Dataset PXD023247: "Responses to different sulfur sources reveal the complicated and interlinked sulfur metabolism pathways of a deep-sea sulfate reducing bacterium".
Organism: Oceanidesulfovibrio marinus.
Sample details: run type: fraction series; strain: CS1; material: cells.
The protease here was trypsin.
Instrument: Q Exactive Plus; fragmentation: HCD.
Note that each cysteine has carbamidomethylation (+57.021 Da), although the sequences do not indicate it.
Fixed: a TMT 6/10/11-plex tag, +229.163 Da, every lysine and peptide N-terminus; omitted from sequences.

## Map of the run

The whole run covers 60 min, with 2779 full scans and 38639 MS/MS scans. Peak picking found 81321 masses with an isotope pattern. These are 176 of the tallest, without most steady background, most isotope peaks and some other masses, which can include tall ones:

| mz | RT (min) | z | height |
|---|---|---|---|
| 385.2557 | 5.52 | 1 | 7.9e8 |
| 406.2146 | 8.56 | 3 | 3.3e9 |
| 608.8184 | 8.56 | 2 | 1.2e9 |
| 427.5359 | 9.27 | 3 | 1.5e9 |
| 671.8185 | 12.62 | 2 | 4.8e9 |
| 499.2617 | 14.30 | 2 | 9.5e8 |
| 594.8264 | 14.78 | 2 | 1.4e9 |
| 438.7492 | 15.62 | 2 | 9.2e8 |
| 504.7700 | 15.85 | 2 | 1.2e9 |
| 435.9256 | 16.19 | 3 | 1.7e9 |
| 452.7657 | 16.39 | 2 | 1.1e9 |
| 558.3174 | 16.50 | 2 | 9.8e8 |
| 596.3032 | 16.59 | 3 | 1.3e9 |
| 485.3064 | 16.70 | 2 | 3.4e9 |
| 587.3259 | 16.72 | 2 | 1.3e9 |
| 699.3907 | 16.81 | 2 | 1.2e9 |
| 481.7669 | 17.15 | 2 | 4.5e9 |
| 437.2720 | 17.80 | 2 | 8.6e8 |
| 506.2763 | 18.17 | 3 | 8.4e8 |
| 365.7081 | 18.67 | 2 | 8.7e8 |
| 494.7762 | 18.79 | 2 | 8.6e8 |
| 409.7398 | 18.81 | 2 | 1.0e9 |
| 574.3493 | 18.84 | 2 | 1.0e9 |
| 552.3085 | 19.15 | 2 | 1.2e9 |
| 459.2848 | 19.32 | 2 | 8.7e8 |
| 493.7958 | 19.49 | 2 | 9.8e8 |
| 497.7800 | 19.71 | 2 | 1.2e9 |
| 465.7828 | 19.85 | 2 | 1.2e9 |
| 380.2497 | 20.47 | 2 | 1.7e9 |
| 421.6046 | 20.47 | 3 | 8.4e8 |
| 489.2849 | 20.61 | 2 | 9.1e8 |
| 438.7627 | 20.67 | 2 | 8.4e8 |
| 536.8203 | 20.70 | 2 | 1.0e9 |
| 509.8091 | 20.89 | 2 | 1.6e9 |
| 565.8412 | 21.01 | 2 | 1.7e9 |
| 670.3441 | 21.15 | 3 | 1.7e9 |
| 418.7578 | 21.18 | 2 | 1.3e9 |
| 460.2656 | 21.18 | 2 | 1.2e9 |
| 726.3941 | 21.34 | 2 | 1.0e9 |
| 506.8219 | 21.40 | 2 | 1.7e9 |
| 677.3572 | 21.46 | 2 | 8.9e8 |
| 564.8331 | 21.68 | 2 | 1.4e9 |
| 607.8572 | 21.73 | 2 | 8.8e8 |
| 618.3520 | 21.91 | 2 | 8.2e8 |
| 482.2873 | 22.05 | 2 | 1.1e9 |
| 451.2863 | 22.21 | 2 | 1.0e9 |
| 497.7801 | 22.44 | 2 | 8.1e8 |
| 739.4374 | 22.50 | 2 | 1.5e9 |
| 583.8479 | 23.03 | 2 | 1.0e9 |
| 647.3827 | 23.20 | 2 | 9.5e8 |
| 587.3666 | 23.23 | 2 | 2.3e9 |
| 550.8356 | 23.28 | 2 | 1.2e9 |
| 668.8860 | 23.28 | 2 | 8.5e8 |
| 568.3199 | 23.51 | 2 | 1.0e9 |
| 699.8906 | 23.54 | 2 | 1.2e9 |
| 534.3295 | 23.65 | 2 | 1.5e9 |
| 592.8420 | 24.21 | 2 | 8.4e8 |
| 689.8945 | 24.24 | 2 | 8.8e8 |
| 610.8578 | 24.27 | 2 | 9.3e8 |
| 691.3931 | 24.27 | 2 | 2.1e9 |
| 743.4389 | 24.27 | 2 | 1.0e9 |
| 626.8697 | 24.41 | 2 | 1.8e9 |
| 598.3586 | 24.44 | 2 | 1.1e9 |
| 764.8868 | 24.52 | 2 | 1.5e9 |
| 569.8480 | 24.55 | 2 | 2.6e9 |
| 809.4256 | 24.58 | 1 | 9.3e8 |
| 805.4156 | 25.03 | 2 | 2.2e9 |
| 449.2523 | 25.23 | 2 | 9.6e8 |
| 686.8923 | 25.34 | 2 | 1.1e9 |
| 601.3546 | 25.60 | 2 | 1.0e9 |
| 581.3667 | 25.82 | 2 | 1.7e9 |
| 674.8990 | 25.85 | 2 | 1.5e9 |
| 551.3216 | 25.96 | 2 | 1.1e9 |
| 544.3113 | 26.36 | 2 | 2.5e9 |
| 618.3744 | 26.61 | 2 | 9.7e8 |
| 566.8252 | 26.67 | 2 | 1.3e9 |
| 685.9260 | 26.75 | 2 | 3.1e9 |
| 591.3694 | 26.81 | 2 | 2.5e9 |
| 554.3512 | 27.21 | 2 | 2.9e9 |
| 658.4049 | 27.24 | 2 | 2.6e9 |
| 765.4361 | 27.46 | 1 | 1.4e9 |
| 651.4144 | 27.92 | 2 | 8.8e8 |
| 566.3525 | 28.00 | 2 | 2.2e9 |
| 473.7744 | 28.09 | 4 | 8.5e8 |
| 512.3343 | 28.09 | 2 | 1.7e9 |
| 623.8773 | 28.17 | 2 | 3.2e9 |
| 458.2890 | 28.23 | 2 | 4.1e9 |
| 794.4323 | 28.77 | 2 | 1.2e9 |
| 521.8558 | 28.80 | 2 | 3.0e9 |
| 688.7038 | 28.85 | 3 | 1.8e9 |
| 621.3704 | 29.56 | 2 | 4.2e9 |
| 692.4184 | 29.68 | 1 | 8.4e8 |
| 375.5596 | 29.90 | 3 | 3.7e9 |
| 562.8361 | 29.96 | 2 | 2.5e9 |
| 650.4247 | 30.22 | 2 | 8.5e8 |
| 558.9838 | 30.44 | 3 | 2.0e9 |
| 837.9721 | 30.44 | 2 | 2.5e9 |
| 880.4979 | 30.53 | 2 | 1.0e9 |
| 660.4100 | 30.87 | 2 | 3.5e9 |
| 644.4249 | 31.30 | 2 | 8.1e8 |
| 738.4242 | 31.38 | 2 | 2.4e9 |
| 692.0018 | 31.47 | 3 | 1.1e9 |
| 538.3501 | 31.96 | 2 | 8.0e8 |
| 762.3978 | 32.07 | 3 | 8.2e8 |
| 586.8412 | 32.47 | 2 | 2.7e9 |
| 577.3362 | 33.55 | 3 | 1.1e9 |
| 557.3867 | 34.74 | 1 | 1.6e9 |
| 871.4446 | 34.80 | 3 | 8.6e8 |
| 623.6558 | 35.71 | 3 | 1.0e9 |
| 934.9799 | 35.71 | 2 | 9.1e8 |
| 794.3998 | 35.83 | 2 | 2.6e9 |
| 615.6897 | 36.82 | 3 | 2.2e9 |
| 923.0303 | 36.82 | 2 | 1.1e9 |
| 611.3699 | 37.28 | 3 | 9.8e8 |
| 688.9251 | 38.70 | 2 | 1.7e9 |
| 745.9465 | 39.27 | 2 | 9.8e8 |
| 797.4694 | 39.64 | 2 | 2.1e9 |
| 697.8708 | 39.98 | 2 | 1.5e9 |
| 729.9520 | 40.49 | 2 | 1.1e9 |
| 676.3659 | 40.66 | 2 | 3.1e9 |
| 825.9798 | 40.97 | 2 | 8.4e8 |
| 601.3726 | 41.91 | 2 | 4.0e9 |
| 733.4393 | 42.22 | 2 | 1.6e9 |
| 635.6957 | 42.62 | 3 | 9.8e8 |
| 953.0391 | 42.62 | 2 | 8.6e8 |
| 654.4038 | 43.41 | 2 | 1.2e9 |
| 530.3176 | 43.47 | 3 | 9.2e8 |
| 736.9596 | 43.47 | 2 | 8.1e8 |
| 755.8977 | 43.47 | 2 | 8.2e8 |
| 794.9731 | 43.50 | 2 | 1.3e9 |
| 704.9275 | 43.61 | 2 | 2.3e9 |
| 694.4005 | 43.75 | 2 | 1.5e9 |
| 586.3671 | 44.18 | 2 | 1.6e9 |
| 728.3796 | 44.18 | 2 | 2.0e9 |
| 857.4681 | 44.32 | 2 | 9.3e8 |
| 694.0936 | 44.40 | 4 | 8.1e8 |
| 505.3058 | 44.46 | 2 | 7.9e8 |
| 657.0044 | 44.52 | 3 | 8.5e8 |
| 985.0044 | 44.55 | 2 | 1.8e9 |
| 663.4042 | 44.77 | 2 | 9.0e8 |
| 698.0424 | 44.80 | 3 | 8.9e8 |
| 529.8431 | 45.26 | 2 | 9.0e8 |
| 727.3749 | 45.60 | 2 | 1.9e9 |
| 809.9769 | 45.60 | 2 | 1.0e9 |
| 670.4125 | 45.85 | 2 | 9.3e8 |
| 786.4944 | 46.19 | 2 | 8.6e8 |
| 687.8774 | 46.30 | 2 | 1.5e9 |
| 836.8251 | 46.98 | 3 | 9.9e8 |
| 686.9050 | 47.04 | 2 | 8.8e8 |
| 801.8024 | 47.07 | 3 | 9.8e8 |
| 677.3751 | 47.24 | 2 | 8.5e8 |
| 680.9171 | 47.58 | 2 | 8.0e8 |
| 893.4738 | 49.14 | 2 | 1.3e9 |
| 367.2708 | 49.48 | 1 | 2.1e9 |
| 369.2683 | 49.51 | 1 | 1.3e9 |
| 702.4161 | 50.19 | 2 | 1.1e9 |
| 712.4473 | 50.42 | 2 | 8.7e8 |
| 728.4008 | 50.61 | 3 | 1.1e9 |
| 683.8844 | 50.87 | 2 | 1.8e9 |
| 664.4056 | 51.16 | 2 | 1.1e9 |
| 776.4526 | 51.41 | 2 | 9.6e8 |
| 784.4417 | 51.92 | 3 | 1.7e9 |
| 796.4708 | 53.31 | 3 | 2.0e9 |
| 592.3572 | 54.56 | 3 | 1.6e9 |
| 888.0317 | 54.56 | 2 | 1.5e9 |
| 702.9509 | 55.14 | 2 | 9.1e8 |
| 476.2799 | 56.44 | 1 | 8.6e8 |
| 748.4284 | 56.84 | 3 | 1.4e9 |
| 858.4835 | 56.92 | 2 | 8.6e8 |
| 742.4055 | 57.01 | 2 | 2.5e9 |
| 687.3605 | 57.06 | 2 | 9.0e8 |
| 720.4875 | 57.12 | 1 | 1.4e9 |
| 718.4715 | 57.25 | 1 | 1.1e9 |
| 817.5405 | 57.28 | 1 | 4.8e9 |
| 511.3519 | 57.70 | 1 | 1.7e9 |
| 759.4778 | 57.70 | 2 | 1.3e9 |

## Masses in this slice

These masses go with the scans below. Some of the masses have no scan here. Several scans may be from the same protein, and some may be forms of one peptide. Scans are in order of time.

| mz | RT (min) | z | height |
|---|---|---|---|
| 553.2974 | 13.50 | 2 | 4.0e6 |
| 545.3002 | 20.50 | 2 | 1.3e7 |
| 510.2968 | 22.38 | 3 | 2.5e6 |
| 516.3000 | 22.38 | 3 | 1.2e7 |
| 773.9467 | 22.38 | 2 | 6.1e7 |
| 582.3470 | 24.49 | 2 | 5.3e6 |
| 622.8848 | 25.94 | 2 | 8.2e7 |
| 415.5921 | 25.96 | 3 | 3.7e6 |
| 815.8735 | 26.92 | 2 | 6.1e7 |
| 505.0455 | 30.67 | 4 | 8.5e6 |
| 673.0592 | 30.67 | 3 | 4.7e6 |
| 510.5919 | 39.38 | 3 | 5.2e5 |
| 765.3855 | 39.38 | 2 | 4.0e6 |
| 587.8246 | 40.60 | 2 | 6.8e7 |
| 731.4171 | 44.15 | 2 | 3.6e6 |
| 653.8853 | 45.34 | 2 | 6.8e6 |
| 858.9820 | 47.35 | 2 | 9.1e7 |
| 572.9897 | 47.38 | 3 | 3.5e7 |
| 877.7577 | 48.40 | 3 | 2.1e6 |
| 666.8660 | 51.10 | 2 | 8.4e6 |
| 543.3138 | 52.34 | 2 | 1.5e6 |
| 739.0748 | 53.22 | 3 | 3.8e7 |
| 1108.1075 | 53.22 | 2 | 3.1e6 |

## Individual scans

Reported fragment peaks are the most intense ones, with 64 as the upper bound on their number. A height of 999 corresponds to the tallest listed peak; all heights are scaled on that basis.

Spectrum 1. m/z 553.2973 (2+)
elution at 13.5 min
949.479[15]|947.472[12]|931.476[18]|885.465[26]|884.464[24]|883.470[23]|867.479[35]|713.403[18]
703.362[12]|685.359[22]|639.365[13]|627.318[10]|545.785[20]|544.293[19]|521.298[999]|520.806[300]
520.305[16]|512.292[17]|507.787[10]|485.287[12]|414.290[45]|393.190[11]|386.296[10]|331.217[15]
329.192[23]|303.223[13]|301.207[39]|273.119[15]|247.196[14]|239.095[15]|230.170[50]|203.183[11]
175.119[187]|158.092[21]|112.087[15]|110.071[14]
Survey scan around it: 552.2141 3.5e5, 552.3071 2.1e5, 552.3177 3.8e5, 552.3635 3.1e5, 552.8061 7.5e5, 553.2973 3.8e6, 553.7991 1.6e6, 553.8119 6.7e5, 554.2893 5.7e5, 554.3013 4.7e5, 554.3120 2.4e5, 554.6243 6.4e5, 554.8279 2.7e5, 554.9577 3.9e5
Peptide: TM[+15.9949]GPALDR - tentative
From: cysteine synthase (E8L03_09290, A0ABX6NFW0), if the peptide is right
Ions assigned:
175.119 y1 +R
331.217 b1 +T
703.362 b5
931.476 b7 +LD
158.092 y1-NH3
273.119 y2-NH3
639.365 b5-CH4SO
685.359 b5-H2O
867.479 b7-CH4SO
303.223 a1
521.298 p-CH4SO^2+
544.293 p-H2O^2+
112.087 Imm-R-NH3
230.170 whole tag

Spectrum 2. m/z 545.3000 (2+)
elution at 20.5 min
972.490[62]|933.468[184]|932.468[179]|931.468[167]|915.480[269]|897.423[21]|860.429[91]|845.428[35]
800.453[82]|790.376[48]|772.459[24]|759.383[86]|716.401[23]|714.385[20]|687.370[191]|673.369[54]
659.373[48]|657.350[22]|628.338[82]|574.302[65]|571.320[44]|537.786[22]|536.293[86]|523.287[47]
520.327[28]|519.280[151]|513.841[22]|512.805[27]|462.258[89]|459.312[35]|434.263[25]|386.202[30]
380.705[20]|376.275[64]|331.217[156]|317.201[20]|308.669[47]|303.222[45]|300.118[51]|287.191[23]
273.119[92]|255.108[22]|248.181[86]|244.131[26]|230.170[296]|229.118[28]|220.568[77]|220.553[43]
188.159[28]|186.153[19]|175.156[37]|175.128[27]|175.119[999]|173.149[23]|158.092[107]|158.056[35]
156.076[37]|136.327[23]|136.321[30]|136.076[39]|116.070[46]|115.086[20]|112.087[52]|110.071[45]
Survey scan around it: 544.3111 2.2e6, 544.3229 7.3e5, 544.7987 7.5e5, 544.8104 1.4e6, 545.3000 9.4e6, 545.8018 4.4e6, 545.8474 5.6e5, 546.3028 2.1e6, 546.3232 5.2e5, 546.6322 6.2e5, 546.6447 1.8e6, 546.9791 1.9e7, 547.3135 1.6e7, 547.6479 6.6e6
Peptide: TMGPALDR - firm
From: cysteine synthase (E8L03_09290, A0ABX6NFW0)
Ions assigned:
175.119 y1 +R
571.320 y5
628.338 y6 +G
759.383 y7 +M
331.217 b1 +T
462.258 b2 +M
519.280 b3 +G
687.370 b5 +PA
800.453 b6 +L
915.480 b7 +D
158.092 y1-NH3
273.119 y2-NH3
386.202 y3-NH3
303.222 a1
434.263 a2
659.373 a5
772.459 a6
536.293 p-H2O^2+
229.118 internal LD
112.087 Imm-R-NH3
230.170 whole tag

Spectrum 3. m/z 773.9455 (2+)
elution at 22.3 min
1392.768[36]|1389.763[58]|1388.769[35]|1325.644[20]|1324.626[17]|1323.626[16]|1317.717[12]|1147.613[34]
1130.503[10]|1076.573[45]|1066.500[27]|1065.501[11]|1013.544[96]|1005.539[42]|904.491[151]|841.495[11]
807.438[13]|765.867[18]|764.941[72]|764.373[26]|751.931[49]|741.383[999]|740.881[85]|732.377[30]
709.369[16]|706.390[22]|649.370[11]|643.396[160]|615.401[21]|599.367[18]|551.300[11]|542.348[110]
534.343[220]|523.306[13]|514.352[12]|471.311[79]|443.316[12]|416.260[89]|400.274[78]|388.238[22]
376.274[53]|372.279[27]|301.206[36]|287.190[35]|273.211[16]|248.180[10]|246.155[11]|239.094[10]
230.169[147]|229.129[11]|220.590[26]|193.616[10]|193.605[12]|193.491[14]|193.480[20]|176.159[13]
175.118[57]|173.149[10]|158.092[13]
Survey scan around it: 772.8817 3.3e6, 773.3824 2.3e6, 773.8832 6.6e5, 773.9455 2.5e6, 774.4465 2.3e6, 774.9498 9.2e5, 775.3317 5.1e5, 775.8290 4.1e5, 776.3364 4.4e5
Peptide: GLAATPTGDGTK - firm
From: NADH-quinone oxidoreductase subunit F (DQK91_11055, A0A6P1ZG62)
Ions assigned:
376.274 y1 +K
534.343 y3 +GT
649.370 y4 +D
706.390 y5 +G
807.438 y6 +T
904.491 y7 +P
1005.539 y8 +T
1076.573 y9 +A
1147.613 y10 +A
287.190 b1 +G
400.274 b2 +L
471.311 b3 +A
542.348 b4 +A
643.396 b5 +T
841.495 b7 +PT
1013.544 b9 +GD
372.279 a2
443.316 a3
514.352 a4
615.401 a5
764.941 p-H2O^2+
230.169 whole tag

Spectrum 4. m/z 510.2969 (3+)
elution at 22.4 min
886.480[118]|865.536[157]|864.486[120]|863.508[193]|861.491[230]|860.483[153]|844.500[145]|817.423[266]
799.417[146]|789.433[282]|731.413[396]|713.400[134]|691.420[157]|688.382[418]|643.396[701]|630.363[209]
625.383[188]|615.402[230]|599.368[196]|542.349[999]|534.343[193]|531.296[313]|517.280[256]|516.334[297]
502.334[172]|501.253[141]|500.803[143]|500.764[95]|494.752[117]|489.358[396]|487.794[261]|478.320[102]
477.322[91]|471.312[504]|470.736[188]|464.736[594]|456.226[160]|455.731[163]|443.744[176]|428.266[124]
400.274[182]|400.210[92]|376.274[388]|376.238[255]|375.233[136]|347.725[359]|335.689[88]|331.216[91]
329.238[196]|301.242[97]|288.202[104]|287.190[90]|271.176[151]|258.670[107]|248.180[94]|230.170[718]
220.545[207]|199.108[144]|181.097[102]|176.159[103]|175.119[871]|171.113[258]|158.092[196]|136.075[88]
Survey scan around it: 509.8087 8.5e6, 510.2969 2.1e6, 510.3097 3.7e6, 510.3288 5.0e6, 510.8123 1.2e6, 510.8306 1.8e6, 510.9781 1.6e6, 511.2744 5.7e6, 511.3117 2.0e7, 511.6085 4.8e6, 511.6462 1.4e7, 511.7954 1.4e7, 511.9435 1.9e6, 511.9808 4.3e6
Peptide: not identified

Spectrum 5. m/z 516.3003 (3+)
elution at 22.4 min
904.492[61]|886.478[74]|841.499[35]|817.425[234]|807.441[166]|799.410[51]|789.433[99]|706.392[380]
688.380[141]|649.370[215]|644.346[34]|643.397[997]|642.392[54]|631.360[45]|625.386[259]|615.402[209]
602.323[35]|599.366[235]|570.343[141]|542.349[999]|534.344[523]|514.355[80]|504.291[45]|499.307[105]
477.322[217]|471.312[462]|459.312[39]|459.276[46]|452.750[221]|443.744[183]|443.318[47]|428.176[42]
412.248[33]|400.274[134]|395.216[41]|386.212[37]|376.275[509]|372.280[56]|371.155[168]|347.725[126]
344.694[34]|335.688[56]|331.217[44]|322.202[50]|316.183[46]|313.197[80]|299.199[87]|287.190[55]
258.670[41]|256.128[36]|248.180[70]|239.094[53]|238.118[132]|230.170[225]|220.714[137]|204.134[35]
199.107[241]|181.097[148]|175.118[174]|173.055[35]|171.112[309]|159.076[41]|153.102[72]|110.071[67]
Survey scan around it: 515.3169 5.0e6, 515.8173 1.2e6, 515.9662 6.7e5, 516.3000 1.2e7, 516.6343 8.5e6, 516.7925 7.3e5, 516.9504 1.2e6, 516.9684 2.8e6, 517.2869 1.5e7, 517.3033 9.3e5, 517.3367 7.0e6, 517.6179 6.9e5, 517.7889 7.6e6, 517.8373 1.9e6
The same neutral mass as scan 3, in a different charge state and at about the same time. Recurring here: that scan's b5, b7, y1, y3, y4, y5, y6 and y7.
Peptide: GLAATPTGDGTK - firm
From: NADH-quinone oxidoreductase subunit F (DQK91_11055, A0A6P1ZG62)
Ions assigned:
376.275 y1 +K
477.322 y2 +T
534.344 y3 +G
649.370 y4 +D
706.392 y5 +G
807.441 y6 +T
904.492 y7 +P
452.750 y7^2+
287.190 b1 +G
400.274 b2 +L
471.312 b3 +A
542.349 b4 +A
643.397 b5 +T
841.499 b7 +PT
459.312 y2-H2O
258.670 y3-H2O^2+
631.360 y4-H2O
316.183 y4-H2O^2+
688.380 y5-H2O
344.694 y5-H2O^2+
789.433 y6-H2O
395.216 y6-H2O^2+
886.478 y7-H2O
443.744 y7-H2O^2+
625.386 b5-H2O
372.280 a2
443.318 a3
514.355 a4
615.402 a5
159.076 internal TG
171.112 internal TP-CO
173.055 internal GD
181.097 internal TP-H2O
199.107 internal TP
238.118 internal PTG-H2O
256.128 internal PTG
371.155 internal PTGD
428.176 internal PTGDG
230.170 whole tag

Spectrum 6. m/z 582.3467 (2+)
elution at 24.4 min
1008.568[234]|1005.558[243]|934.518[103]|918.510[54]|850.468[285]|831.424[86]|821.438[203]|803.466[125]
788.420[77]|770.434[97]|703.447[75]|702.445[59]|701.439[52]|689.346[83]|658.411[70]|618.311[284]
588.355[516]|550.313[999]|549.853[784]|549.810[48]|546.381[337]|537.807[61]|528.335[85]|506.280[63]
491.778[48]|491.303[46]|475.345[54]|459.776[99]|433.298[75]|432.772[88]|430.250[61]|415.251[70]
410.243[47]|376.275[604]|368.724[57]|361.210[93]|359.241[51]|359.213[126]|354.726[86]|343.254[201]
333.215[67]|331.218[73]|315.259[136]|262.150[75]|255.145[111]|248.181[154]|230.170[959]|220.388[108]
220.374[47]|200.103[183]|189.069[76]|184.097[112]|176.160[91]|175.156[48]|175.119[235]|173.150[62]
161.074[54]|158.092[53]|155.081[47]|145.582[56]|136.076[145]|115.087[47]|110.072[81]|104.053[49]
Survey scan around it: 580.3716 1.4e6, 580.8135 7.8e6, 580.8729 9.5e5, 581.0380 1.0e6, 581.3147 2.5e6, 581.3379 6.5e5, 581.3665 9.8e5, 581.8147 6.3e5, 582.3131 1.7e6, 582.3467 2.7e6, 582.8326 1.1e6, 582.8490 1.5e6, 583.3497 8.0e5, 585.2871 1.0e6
Peptide: EAGMLGK - fair
From: NADH-quinone oxidoreductase subunit F (DQK91_11055, A0A6P1ZG62), if the peptide is right
Ions assigned:
376.275 y1 +K
433.298 y2 +G
546.381 y3 +L
359.213 b1 +E
430.250 b2 +A
618.311 b4 +GM
788.420 b6 +LG
331.218 a1
104.053 Imm-M
230.170 whole tag

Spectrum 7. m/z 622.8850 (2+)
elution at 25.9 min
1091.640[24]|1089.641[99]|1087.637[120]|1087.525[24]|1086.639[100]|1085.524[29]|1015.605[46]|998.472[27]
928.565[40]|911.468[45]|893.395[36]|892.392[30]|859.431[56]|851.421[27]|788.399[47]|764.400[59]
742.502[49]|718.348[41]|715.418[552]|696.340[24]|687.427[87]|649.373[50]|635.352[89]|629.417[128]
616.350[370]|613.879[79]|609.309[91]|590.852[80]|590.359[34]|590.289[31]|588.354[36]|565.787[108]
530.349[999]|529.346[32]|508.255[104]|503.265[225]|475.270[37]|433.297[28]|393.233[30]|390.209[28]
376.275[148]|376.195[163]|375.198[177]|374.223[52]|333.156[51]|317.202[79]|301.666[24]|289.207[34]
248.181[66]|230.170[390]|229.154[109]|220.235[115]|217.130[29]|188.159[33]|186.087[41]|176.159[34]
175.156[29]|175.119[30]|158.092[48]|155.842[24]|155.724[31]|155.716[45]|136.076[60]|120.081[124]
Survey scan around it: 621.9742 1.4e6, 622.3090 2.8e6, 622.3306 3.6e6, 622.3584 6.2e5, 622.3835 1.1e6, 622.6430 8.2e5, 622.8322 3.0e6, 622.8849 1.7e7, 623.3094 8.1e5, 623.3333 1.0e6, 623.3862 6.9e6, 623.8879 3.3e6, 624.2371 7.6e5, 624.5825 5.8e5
Peptide: SGELVPGK - firm
From: cysteine synthase (E8L03_09290, A0ABX6NFW0)
Ions assigned:
376.275 y1 +K
433.297 y2 +G
530.349 y3 +P
629.417 y4 +V
742.502 y5 +L
928.565 y7 +GE
317.202 b1 +S
374.223 b2 +G
503.265 b3 +E
616.350 b4 +L
715.418 b5 +V
289.207 a1
475.270 a3
588.354 a4
687.427 a5
613.879 p-H2O^2+
230.170 whole tag

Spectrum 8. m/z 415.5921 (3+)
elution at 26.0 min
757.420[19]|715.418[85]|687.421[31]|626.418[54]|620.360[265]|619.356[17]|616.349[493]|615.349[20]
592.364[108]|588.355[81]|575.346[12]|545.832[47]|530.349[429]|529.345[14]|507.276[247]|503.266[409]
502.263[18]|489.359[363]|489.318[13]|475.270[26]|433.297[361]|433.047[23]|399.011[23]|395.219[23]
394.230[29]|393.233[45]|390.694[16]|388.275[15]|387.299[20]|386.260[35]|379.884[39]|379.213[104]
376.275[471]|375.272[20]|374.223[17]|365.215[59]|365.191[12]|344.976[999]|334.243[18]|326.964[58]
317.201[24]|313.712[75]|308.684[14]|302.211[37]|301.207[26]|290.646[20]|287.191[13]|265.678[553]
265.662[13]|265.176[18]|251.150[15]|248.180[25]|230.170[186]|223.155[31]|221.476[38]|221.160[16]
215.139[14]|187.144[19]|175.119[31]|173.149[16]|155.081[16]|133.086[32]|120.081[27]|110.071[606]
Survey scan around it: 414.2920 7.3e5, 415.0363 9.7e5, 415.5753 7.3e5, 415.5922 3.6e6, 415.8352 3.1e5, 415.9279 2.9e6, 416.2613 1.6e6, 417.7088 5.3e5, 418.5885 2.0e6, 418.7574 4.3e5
Same neutral mass as scan 7, in a different charge state and at about the same time. The peaks in common include that scan's b1, b2, b3, b4, b5, y1, y2 and y3.
Peptide: SGELVPGK - firm
From: cysteine synthase (E8L03_09290, A0ABX6NFW0)
Ions assigned:
376.275 y1 +K
433.297 y2 +G
530.349 y3 +P
265.678 y3^2+
317.201 b1 +S
374.223 b2 +G
503.266 b3 +E
616.349 b4 +L
715.418 b5 +V
475.270 a3
588.355 a4
687.421 a5
155.081 internal PG
230.170 whole tag

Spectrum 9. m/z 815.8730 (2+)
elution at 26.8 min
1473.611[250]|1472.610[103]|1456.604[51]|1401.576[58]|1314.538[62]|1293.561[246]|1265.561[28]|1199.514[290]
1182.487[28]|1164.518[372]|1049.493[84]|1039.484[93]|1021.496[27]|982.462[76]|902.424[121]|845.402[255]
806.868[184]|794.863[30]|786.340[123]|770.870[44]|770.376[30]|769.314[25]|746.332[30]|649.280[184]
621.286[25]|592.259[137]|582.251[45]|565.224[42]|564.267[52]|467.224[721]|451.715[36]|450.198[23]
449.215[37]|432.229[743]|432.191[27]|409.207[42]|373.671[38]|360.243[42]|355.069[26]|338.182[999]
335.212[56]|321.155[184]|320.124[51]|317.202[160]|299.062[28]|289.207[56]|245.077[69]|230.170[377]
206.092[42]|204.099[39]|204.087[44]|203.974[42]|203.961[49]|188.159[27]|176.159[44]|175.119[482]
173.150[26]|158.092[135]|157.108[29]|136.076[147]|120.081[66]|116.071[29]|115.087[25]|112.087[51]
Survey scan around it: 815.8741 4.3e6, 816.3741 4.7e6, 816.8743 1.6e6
Peptide: SDCGPVGFDEYR - firm
From: NADH-quinone oxidoreductase subunit F (DQK91_11055, A0A6P1ZG62)
Ions assigned:
175.119 y1 +R
338.182 y2 +Y
467.224 y3 +E
582.251 y4 +D
786.340 y6 +GF
982.462 y8 +PV
1039.484 y9 +G
1199.514 y10 +C
1314.538 y11 +D
317.202 b1 +S
432.229 b2 +D
592.259 b3 +C
649.280 b4 +G
746.332 b5 +P
845.402 b6 +V
902.424 b7 +G
1049.493 b8 +F
1164.518 b9 +D
1293.561 b10 +E
157.108 y1-H2O
158.092 y1-NH3
321.155 y2-NH3
449.215 y3-H2O
450.198 y3-NH3
565.224 y4-NH3
769.314 y6-NH3
1182.487 y10-NH3
289.207 a1
564.267 a3
621.286 a4
1021.496 a8
1265.561 a10
806.868 p-H2O^2+
245.077 internal DE
320.124 internal GFD
112.087 Imm-R-NH3
120.081 Imm-F
136.076 Imm-Y
230.170 whole tag

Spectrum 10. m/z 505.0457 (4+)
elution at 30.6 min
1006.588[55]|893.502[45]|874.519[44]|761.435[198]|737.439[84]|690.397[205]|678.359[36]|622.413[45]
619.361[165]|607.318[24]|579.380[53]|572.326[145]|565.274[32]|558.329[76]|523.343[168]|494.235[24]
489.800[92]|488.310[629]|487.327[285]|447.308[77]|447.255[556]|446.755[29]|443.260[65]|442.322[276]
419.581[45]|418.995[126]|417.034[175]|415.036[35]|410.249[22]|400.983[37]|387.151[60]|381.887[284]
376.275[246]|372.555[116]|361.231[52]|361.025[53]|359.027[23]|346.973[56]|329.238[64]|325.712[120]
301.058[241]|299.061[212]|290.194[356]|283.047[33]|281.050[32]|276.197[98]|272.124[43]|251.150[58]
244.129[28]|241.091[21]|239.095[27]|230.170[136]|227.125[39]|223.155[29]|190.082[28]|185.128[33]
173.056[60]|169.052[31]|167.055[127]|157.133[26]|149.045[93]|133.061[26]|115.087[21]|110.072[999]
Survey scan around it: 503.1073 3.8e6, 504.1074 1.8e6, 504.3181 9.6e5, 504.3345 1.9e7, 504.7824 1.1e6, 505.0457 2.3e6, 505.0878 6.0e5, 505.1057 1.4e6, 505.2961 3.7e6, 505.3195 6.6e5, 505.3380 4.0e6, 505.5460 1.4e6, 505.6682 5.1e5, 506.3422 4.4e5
Peptide: VLHAAGDLHLAADGAK - firm
From: cysteine synthase (E8L03_09290, A0ABX6NFW0)
Ions assigned:
376.275 y1 +K
447.308 y2 +A
619.361 y4 +DG
690.397 y5 +A
761.435 y6 +A
874.519 y7 +L
329.238 b1 +V
442.322 b2 +L
579.380 b3 +H
290.194 b3^2+
325.712 b4^2+ +A
361.231 b5^2+ +A
893.502 b7 +GD
447.255 b7^2+
1006.588 b8 +L
572.326 b9^2+ +H
381.887 b9^3+
419.581 b10^3+ +L
443.260 b11^3+ +A
157.133 internal LA-CO
173.056 internal GD
185.128 internal LA
223.155 internal LH-CO
251.150 internal LH
110.072 Imm-H
230.170 whole tag

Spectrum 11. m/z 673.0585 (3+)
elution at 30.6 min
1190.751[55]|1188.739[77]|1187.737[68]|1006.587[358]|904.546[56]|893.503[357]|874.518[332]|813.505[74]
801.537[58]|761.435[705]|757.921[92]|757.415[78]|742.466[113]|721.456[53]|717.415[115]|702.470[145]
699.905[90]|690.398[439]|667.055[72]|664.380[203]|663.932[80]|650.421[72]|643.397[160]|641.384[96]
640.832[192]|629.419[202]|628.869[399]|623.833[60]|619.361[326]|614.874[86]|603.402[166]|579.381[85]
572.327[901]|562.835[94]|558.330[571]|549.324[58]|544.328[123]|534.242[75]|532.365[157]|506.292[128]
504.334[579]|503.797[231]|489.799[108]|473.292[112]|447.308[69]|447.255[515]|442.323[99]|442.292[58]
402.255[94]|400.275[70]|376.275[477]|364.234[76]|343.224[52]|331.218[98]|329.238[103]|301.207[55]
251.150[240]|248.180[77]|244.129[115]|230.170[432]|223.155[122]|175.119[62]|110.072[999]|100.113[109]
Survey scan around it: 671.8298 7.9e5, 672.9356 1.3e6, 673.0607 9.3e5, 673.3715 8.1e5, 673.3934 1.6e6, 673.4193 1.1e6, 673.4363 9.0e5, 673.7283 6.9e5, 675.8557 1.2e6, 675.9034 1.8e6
Same neutral mass as scan 10, in a different charge state and at about the same time. Shared peaks include scan 10's b8, b9^2+, y1, y2, y4, y5, y6 and y7.
Peptide: VLHAAGDLHLAADGAK - firm
From: cysteine synthase (E8L03_09290, A0ABX6NFW0)
Ions assigned:
376.275 y1 +K
447.308 y2 +A
504.334 y3 +G
619.361 y4 +D
690.398 y5 +A
761.435 y6 +A
874.518 y7 +L
506.292 y8^2+ +H
562.835 y9^2+ +L
329.238 b1 +V
442.323 b2 +L
579.381 b3 +H
650.421 b4 +A
721.456 b5 +A
893.503 b7 +GD
447.255 b7^2+
1006.587 b8 +L
503.797 b8^2+
572.327 b9^2+ +H
628.869 b10^2+ +L
699.905 b12^2+ +AA
757.415 b13^2+ +D
667.055 p-H2O^3+
223.155 internal LH-CO
251.150 internal LH
364.234 internal LHL
110.072 Imm-H
230.170 whole tag
757.921 b13^2+ M+1

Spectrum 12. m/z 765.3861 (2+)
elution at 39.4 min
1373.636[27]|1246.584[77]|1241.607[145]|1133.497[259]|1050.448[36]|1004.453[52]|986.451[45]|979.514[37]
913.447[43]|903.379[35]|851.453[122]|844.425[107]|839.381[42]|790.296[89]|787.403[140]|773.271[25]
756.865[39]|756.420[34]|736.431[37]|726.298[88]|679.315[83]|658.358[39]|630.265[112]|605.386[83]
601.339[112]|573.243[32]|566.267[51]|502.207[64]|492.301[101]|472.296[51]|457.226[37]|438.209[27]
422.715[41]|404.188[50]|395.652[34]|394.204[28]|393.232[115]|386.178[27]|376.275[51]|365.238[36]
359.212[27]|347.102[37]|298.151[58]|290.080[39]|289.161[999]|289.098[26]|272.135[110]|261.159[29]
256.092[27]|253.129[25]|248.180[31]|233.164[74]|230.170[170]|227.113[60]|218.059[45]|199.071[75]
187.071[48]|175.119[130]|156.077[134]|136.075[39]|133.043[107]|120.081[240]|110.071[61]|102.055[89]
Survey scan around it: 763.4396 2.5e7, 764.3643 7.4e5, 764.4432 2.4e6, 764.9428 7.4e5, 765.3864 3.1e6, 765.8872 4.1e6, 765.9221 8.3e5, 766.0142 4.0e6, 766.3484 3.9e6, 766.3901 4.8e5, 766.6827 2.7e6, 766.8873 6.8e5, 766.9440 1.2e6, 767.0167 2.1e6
Peptide: YVLMDQFN[+0.9840]NR - firm
From: cysteine synthase (E8L03_09290, A0ABX6NFW0)
Ions assigned:
175.119 y1 +R
289.161 y2 +N
404.188 y3 +N[+0.9840]
679.315 y5 +QF
393.232 b1 +Y
492.301 b2 +V
605.386 b3 +L
736.431 b4 +M
851.453 b5 +D
979.514 b6 +Q
1241.607 b8 +FN[+0.9840]
272.135 y2-NH3
386.178 y3-H2O
365.238 a1
756.865 p-NH3^2+
120.081 Imm-F
136.075 Imm-Y
230.170 whole tag

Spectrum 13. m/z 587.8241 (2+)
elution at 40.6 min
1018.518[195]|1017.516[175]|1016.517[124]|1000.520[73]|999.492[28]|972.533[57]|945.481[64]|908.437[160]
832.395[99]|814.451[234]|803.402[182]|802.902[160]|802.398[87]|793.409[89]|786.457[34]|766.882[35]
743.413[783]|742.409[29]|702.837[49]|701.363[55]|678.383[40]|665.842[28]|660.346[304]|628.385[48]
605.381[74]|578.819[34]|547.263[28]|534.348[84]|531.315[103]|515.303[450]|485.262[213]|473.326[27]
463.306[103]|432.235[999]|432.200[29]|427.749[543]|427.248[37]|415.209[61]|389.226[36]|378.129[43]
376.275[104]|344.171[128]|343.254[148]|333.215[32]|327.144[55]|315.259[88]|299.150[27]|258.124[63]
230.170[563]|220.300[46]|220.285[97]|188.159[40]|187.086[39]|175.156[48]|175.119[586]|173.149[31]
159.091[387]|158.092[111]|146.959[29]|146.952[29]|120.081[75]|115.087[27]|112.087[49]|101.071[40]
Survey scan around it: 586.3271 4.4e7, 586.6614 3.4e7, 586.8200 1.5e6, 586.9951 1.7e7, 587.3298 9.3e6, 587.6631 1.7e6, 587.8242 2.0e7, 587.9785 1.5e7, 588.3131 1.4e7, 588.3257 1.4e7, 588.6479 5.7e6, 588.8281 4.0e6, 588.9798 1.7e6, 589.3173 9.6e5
Peptide: LGDLDAWR - firm
From: cysteine synthase (E8L03_09290, A0ABX6NFW0)
Ions assigned:
175.119 y1 +R
432.235 y3 +AW
547.263 y4 +D
660.346 y5 +L
832.395 y7 +GD
343.254 b1 +L
515.303 b3 +GD
628.385 b4 +L
743.413 b5 +D
814.451 b6 +A
1000.520 b7 +W
158.092 y1-NH3
344.171 y2-NH3
415.209 y3-NH3
315.259 a1
786.457 a6
972.533 a7
578.819 p-H2O^2+
258.124 internal AW
112.087 Imm-R-NH3
159.091 Imm-W
230.170 whole tag

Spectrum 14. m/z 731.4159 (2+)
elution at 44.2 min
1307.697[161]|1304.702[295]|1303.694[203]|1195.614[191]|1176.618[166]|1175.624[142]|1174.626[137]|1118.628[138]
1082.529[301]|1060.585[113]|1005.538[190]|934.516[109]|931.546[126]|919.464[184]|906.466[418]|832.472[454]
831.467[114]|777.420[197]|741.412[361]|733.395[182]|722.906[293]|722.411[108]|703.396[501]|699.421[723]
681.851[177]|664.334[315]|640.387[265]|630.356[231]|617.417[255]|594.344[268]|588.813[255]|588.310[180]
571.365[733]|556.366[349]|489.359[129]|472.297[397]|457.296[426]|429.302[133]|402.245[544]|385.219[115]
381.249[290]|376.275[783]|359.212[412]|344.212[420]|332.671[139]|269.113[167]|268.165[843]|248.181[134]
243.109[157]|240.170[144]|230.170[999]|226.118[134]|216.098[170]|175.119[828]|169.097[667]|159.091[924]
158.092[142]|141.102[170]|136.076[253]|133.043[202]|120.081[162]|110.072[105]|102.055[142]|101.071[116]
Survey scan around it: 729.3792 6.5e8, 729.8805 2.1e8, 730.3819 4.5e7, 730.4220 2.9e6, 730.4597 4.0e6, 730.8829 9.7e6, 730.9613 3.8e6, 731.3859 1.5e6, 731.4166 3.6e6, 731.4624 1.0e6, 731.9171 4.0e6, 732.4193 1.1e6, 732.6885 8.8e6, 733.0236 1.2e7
Peptide: NLVFEVEGGIR - firm
From: ABC transporter ATP-binding protein (DQK91_04925, A0A6P1ZK92)
Ions assigned:
175.119 y1 +R
402.245 y4 +GGI
630.356 y6 +VE
906.466 y8 +FE
1005.538 y9 +V
1118.628 y10 +L
344.212 b1 +N
457.296 b2 +L
556.366 b3 +V
832.472 b5 +FE
931.546 b6 +V
1060.585 b7 +E
1174.626 b9 +GG
158.092 y1-NH3
385.219 y4-NH3
429.302 a2
722.411 p-H2O^2+
722.906 p-NH3^2+
102.055 Imm-E
120.081 Imm-F
230.170 whole tag
1175.624 b9 M+1
1176.618 b9 M+2

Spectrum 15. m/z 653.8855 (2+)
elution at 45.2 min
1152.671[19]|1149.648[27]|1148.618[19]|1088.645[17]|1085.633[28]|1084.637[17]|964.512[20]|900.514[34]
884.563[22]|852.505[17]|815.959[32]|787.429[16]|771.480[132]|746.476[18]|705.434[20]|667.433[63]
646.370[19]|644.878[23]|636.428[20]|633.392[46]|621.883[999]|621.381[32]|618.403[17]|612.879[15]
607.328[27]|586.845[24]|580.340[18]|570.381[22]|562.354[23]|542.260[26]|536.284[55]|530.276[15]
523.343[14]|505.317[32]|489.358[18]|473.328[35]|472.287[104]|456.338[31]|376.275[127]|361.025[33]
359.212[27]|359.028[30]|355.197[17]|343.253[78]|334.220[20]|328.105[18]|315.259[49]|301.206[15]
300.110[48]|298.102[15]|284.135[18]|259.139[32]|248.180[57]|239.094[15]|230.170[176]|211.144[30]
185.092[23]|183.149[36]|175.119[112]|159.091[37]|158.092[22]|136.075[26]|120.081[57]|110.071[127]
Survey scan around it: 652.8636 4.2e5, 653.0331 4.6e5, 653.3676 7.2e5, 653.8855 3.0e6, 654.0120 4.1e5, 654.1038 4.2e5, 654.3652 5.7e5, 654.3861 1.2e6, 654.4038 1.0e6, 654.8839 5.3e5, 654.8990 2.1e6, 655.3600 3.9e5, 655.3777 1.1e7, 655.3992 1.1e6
Peptide: ILSLDLM[+15.9949]TR - firm
From: cysteine synthase (E8L03_09290, A0ABX6NFW0)
Ions assigned:
175.119 y1 +R
536.284 y4 +LM[+15.9949]T
964.512 y8
343.253 b1 +I
456.338 b2 +L
771.480 b5 +SLD
884.563 b6 +L
158.092 y1-NH3
259.139 y2-NH3
472.287 y4-CH4SO
787.429 y7-CH4SO
900.514 y8-CH4SO
315.259 a1
621.883 p-CH4SO^2+
644.878 p-H2O^2+
230.170 whole tag

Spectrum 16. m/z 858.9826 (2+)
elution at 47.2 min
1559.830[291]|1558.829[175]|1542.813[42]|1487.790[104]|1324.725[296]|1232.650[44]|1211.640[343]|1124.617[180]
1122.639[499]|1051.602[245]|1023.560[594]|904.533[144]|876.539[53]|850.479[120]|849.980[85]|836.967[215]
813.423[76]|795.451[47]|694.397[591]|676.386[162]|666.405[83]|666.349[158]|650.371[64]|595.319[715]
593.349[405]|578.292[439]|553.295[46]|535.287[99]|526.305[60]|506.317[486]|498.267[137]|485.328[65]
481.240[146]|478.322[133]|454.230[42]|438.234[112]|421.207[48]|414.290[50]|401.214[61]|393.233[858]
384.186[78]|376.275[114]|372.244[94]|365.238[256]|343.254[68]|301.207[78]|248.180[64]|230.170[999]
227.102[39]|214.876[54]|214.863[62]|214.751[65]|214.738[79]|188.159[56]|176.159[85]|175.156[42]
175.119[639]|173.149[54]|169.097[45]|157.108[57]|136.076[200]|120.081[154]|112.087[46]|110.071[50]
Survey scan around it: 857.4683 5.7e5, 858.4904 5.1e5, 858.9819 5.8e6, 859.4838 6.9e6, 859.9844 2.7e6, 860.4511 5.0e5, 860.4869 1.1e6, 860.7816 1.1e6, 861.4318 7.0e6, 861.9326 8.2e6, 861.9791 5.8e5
Peptide: YLSTPLFAPPPER - firm
From: cysteine synthase (E8L03_09290, A0ABX6NFW0)
Ions assigned:
175.119 y1 +R
401.214 y3 +PE
498.267 y4 +P
595.319 y5 +P
813.423 y7 +FA
1023.560 y9 +PL
1124.617 y10 +T
1211.640 y11 +S
1324.725 y12 +L
393.233 b1 +Y
506.317 b2 +L
593.349 b3 +S
694.397 b4 +T
904.533 b6 +PL
1051.602 b7 +F
1122.639 b8 +A
157.108 y1-H2O
384.186 y3-NH3
481.240 y4-NH3
578.292 y5-NH3
676.386 b4-H2O
365.238 a1
478.322 a2
666.405 a4
876.539 a6
849.980 p-H2O^2+
169.097 internal AP
227.102 internal PE
421.207 internal PPPE
526.305 internal PLFAP
112.087 Imm-R-NH3
120.081 Imm-F
136.076 Imm-Y
230.170 whole tag
850.479 p-H2O^2+ M+1

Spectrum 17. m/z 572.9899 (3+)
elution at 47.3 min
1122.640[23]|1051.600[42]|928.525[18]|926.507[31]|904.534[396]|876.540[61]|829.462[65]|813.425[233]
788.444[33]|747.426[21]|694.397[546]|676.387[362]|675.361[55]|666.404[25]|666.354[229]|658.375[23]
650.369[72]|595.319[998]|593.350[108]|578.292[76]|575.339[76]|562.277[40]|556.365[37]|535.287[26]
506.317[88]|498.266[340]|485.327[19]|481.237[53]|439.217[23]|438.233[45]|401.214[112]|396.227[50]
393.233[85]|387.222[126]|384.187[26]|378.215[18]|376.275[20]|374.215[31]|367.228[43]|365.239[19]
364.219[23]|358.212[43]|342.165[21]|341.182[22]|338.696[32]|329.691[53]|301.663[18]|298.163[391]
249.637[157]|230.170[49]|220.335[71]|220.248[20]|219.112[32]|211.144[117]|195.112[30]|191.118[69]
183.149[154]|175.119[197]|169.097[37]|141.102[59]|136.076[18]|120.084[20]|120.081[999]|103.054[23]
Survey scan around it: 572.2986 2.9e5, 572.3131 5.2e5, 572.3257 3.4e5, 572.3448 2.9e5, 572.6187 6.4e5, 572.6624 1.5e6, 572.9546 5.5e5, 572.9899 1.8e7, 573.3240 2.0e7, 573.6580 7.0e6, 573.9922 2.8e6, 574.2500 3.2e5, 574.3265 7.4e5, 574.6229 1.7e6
The same neutral mass as scan 16, at another charge and at about the same time. The peaks in common include that scan's b6, b7, b8, y1, y3, y4, y5 and y7.
Peptide: YLSTPLFAPPPER - firm
From: cysteine synthase (E8L03_09290, A0ABX6NFW0)
Ions assigned:
175.119 y1 +R
401.214 y3 +PE
498.266 y4 +P
249.637 y4^2+
595.319 y5 +P
298.163 y5^2+
666.354 y6 +A
813.425 y7 +F
926.507 y8 +L
393.233 b1 +Y
506.317 b2 +L
593.350 b3 +S
694.397 b4 +T
904.534 b6 +PL
1051.600 b7 +F
1122.640 b8 +A
384.187 y3-NH3
481.237 y4-NH3
578.292 y5-NH3
575.339 b3-H2O
676.387 b4-H2O
365.239 a1
666.404 a4
876.540 a6
141.102 internal AP-CO
169.097 internal AP
183.149 internal PL-CO
191.118 internal FA-CO
195.112 internal PP
211.144 internal PL
219.112 internal FA
358.212 internal PLF
120.081 Imm-F
136.076 Imm-Y
230.170 whole tag

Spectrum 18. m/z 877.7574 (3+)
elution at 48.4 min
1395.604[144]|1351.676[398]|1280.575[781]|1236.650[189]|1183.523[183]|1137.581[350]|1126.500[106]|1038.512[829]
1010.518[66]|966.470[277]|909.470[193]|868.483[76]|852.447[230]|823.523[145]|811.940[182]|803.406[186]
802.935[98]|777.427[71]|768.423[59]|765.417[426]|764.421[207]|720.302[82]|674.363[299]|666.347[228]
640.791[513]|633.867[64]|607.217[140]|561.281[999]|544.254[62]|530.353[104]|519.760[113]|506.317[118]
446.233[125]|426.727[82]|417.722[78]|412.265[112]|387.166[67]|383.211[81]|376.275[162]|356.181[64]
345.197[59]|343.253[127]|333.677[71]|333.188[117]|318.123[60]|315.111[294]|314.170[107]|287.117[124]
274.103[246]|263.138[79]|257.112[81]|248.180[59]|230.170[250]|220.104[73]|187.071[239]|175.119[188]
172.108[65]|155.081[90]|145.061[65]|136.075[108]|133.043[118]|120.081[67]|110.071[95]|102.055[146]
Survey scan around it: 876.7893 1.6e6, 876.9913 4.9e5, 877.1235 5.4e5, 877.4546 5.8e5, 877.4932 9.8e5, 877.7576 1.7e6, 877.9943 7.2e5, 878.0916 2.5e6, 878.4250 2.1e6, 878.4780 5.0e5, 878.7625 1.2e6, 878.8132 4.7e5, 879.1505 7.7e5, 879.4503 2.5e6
Peptide: LYCVSGEVVDPGCYELPMGTR - firm
From: NADH-quinone oxidoreductase subunit F (DQK91_11055, A0A6P1ZG62)
Ions assigned:
175.119 y1 +R
333.188 y3 +GT
561.281 y5 +PM
674.363 y6 +L
803.406 y7 +E
966.470 y8 +Y
1126.500 y9 +C
1183.523 y10 +G
1280.575 y11 +P
640.791 y11^2+
1395.604 y12 +D
343.253 b1 +L
506.317 b2 +Y
666.347 b3 +C
765.417 b4 +V
852.447 b5 +S
909.470 b6 +G
1038.512 b7 +E
1137.581 b8 +V
1236.650 b9 +V
1351.676 b10 +D
544.254 y5-NH3
1010.518 a7
145.061 internal SG
155.081 internal PG
187.071 internal GE
274.103 internal SGE
314.170 internal VVD
315.111 internal PGC
387.166 internal PMGT
607.217 internal PGCYE
720.302 internal PGCYEL
102.055 Imm-E
133.043 Imm-C(cam)
136.075 Imm-Y
230.170 whole tag

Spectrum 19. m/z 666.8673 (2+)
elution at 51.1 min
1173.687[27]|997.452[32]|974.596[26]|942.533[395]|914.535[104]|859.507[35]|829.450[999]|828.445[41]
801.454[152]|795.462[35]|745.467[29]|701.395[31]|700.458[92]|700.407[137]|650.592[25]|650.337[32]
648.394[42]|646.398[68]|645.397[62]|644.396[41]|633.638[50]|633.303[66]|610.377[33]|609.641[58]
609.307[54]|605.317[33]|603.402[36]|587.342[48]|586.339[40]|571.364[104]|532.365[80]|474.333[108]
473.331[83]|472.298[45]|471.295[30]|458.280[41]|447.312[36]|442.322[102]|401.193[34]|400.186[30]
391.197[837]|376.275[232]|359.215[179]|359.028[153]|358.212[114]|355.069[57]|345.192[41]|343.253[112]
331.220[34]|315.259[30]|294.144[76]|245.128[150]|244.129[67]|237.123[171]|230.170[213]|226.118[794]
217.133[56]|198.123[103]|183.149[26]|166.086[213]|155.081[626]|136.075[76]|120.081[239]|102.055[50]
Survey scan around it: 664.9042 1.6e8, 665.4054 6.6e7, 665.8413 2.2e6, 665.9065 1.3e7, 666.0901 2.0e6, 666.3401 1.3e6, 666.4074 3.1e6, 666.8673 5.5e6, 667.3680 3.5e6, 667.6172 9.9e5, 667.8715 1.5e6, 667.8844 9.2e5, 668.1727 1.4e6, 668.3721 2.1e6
Peptide: LVEEEIPGAF - firm
From: ABC transporter ATP-binding protein (DQK91_04925, A0A6P1ZK92)
Ions assigned:
166.086 y1 +F
237.123 y2 +A
294.144 y3 +G
391.197 y4 +P
343.253 b1 +L
442.322 b2 +V
571.364 b3 +E
700.407 b4 +E
829.450 b5 +E
942.533 b6 +I
315.259 a1
801.454 a5
914.535 a6
155.081 internal PG
226.118 internal PGA
102.055 Imm-E
120.081 Imm-F
230.170 whole tag

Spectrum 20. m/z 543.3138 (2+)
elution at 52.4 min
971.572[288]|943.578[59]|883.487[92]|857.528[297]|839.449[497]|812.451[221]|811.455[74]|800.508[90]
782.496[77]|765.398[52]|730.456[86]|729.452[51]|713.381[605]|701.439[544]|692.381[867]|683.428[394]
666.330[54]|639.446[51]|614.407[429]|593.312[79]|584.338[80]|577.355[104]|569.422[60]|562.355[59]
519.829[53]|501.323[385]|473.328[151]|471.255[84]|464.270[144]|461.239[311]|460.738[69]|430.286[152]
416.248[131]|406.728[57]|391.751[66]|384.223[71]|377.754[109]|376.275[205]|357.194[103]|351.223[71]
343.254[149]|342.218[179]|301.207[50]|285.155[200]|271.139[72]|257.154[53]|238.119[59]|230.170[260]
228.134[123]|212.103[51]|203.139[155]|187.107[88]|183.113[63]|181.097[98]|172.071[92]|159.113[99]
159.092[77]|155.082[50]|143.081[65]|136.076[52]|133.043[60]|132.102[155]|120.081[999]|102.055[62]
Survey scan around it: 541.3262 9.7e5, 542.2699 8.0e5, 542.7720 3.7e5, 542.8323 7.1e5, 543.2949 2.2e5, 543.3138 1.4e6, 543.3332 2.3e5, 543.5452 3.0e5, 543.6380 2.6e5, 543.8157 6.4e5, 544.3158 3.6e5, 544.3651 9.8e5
Peptide: WPAEVAAL - good
From: cysteine synthase (E8L03_09290, A0ABX6NFW0)
Ions assigned:
132.102 y1 +L
203.139 y2 +A
416.248 b1 +W
584.338 b3 +PA
713.381 b4 +E
812.451 b5 +V
883.487 b6 +A
102.055 Imm-E
159.092 Imm-W
230.170 whole tag

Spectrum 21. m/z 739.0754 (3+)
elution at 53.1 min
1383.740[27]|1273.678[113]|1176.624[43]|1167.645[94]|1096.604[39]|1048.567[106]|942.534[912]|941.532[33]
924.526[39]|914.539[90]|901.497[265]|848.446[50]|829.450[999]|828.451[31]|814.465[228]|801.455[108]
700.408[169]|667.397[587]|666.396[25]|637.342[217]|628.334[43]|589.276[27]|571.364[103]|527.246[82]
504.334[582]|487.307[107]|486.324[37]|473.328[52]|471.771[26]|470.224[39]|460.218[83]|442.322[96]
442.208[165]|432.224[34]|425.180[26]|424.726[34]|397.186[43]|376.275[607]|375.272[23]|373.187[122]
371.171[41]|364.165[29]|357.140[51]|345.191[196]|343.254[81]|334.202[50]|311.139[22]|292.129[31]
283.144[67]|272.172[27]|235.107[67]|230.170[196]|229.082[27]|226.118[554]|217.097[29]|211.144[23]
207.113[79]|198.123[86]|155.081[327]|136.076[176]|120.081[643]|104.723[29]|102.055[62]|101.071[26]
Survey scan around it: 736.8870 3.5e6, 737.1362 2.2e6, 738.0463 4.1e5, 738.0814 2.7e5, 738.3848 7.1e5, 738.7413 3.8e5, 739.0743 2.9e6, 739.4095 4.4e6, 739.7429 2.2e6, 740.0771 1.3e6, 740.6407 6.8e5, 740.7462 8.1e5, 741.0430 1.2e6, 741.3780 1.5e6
Compared with scan 19, this peptide measures about 882.48 Da heavier. The peaks in common include scan 19's b1, b2, b3, b4, b5 and b6. Shifted by that mass: that scan's y1 to 1048.567 (y6 here), y3 to 1176.624 (y8 here), y4 to 1273.678 (y9 here).
Peptide: LVEEEIPGAFSFYQK - firm
From: ABC transporter ATP-binding protein (DQK91_04925, A0A6P1ZK92)
Ions assigned:
376.275 y1 +K
504.334 y2 +Q
667.397 y3 +Y
334.202 y3^2+
814.465 y4 +F
901.497 y5 +S
1048.567 y6 +F
1176.624 y8 +GA
1273.678 y9 +P
637.342 y9^2+
343.254 b1 +L
442.322 b2 +V
571.364 b3 +E
700.408 b4 +E
829.450 b5 +E
942.534 b6 +I
1096.604 b8 +PG
1167.645 b9 +A
486.324 y2-H2O
487.307 y2-NH3
628.334 y9-H2O^2+
924.526 b6-H2O
1383.740 b11-H2O
801.455 a5
914.539 a6
155.081 internal PG
207.113 internal FS-CO
211.144 internal IP
217.097 internal FS-H2O
226.118 internal PGA
235.107 internal FS
283.144 internal FY-CO
292.129 internal YQ
311.139 internal FY
373.187 internal PGAF
460.218 internal PGAFS
101.071 Imm-Q
102.055 Imm-E
120.081 Imm-F
136.076 Imm-Y
230.170 whole tag

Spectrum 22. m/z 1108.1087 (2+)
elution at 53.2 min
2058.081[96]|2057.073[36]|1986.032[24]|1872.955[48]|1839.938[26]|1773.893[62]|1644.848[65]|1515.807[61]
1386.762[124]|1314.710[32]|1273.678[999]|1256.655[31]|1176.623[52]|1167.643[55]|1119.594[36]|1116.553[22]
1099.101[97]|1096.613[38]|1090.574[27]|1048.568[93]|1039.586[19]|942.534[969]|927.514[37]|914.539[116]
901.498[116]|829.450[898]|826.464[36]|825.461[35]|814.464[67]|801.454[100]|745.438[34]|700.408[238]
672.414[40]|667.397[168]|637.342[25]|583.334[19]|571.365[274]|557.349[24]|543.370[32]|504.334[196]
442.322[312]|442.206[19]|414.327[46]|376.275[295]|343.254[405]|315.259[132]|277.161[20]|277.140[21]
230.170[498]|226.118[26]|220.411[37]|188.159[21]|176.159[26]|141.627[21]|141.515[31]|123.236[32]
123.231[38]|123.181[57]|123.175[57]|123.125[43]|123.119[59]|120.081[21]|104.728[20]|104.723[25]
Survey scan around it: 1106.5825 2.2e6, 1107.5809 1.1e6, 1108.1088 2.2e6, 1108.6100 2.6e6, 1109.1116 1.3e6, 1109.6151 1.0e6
Same neutral mass as scan 21, in a different charge state and at about the same time. Shared peaks include scan 21's y2, y3, y4, y5, y6, y8, y9 and y9^2+.
Peptide: LVEEEIPGAFSFYQK - firm
From: ABC transporter ATP-binding protein (DQK91_04925, A0A6P1ZK92)
Ions assigned:
376.275 y1 +K
504.334 y2 +Q
667.397 y3 +Y
814.464 y4 +F
901.498 y5 +S
1048.568 y6 +F
1119.594 y7 +A
1176.623 y8 +G
1273.678 y9 +P
637.342 y9^2+
1386.762 y10 +I
1515.807 y11 +E
1644.848 y12 +E
1773.893 y13 +E
1872.955 y14 +V
343.254 b1 +L
442.322 b2 +V
571.365 b3 +E
700.408 b4 +E
829.450 b5 +E
942.534 b6 +I
1039.586 b7 +P
1096.613 b8 +G
1167.643 b9 +A
1314.710 b10 +F
1839.938 b14
1256.655 y9-NH3
315.259 a1
414.327 a2
543.370 a3
672.414 a4
801.454 a5
914.539 a6
1099.101 p-H2O^2+
226.118 internal PGA
120.081 Imm-F
230.170 whole tag

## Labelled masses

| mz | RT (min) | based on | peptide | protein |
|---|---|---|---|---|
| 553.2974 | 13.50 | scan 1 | TM[+15.9949]GPALDR (uncertain) | cysteine synthase (A0ABX6NFW0), if the peptide is right |
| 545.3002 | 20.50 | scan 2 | TMGPALDR | cysteine synthase (A0ABX6NFW0) |
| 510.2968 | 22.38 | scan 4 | not assigned | - |
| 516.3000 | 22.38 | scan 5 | GLAATPTGDGTK | NADH-quinone oxidoreductase subunit F (A0A6P1ZG62) |
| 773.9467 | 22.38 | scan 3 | GLAATPTGDGTK | NADH-quinone oxidoreductase subunit F (A0A6P1ZG62) |
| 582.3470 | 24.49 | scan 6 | EAGMLGK (uncertain) | NADH-quinone oxidoreductase subunit F (A0A6P1ZG62), if the peptide is right |
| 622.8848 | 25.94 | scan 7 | SGELVPGK | cysteine synthase (A0ABX6NFW0) |
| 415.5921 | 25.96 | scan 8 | SGELVPGK | cysteine synthase (A0ABX6NFW0) |
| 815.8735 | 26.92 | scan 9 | SDCGPVGFDEYR | NADH-quinone oxidoreductase subunit F (A0A6P1ZG62) |
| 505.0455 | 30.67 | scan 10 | VLHAAGDLHLAADGAK | cysteine synthase (A0ABX6NFW0) |
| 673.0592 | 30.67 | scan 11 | VLHAAGDLHLAADGAK | cysteine synthase (A0ABX6NFW0) |
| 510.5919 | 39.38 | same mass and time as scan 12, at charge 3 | YVLMDQFN[+0.9840]NR | cysteine synthase (A0ABX6NFW0) |
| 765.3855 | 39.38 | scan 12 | YVLMDQFN[+0.9840]NR | cysteine synthase (A0ABX6NFW0) |
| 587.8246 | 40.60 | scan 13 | LGDLDAWR | cysteine synthase (A0ABX6NFW0) |
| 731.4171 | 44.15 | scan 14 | NLVFEVEGGIR | ABC transporter ATP-binding protein (A0A6P1ZK92) |
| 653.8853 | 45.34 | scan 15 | ILSLDLM[+15.9949]TR | cysteine synthase (A0ABX6NFW0) |
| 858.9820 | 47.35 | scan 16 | YLSTPLFAPPPER | cysteine synthase (A0ABX6NFW0) |
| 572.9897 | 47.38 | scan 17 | YLSTPLFAPPPER | cysteine synthase (A0ABX6NFW0) |
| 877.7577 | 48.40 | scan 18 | LYCVSGEVVDPGCYELPMGTR | NADH-quinone oxidoreductase subunit F (A0A6P1ZG62) |
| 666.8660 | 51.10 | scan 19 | LVEEEIPGAF | ABC transporter ATP-binding protein (A0A6P1ZK92) |
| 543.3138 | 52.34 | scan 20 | WPAEVAAL | cysteine synthase (A0ABX6NFW0) |
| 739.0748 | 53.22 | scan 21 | LVEEEIPGAFSFYQK | ABC transporter ATP-binding protein (A0A6P1ZK92) |
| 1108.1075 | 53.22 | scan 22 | LVEEEIPGAFSFYQK | ABC transporter ATP-binding protein (A0A6P1ZK92) |

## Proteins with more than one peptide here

- Scans 2, 7, 8, 10, 11, 12, 13, 15, 16, 17 and 20: 8 peptides of cysteine synthase (E8L03_09290, A0ABX6NFW0). These scans cover residues 60-67, 142-151, 293-305, 335-350, 352-360, 621-636 and 719-726 of its 770 residues. Scan 1 may belong here too.
- Scans 3, 5, 9 and 18: 3 peptides of NADH-quinone oxidoreductase subunit F (DQK91_11055, A0A6P1ZG62). These scans cover residues 12-23 and 229-261 of its 439 residues. Scan 6 may belong here too.
- Scans 14, 19, 21 and 22: 3 peptides of ABC transporter ATP-binding protein (DQK91_04925, A0A6P1ZK92). These scans cover residues 341-351 and 663-677 of its 841 residues.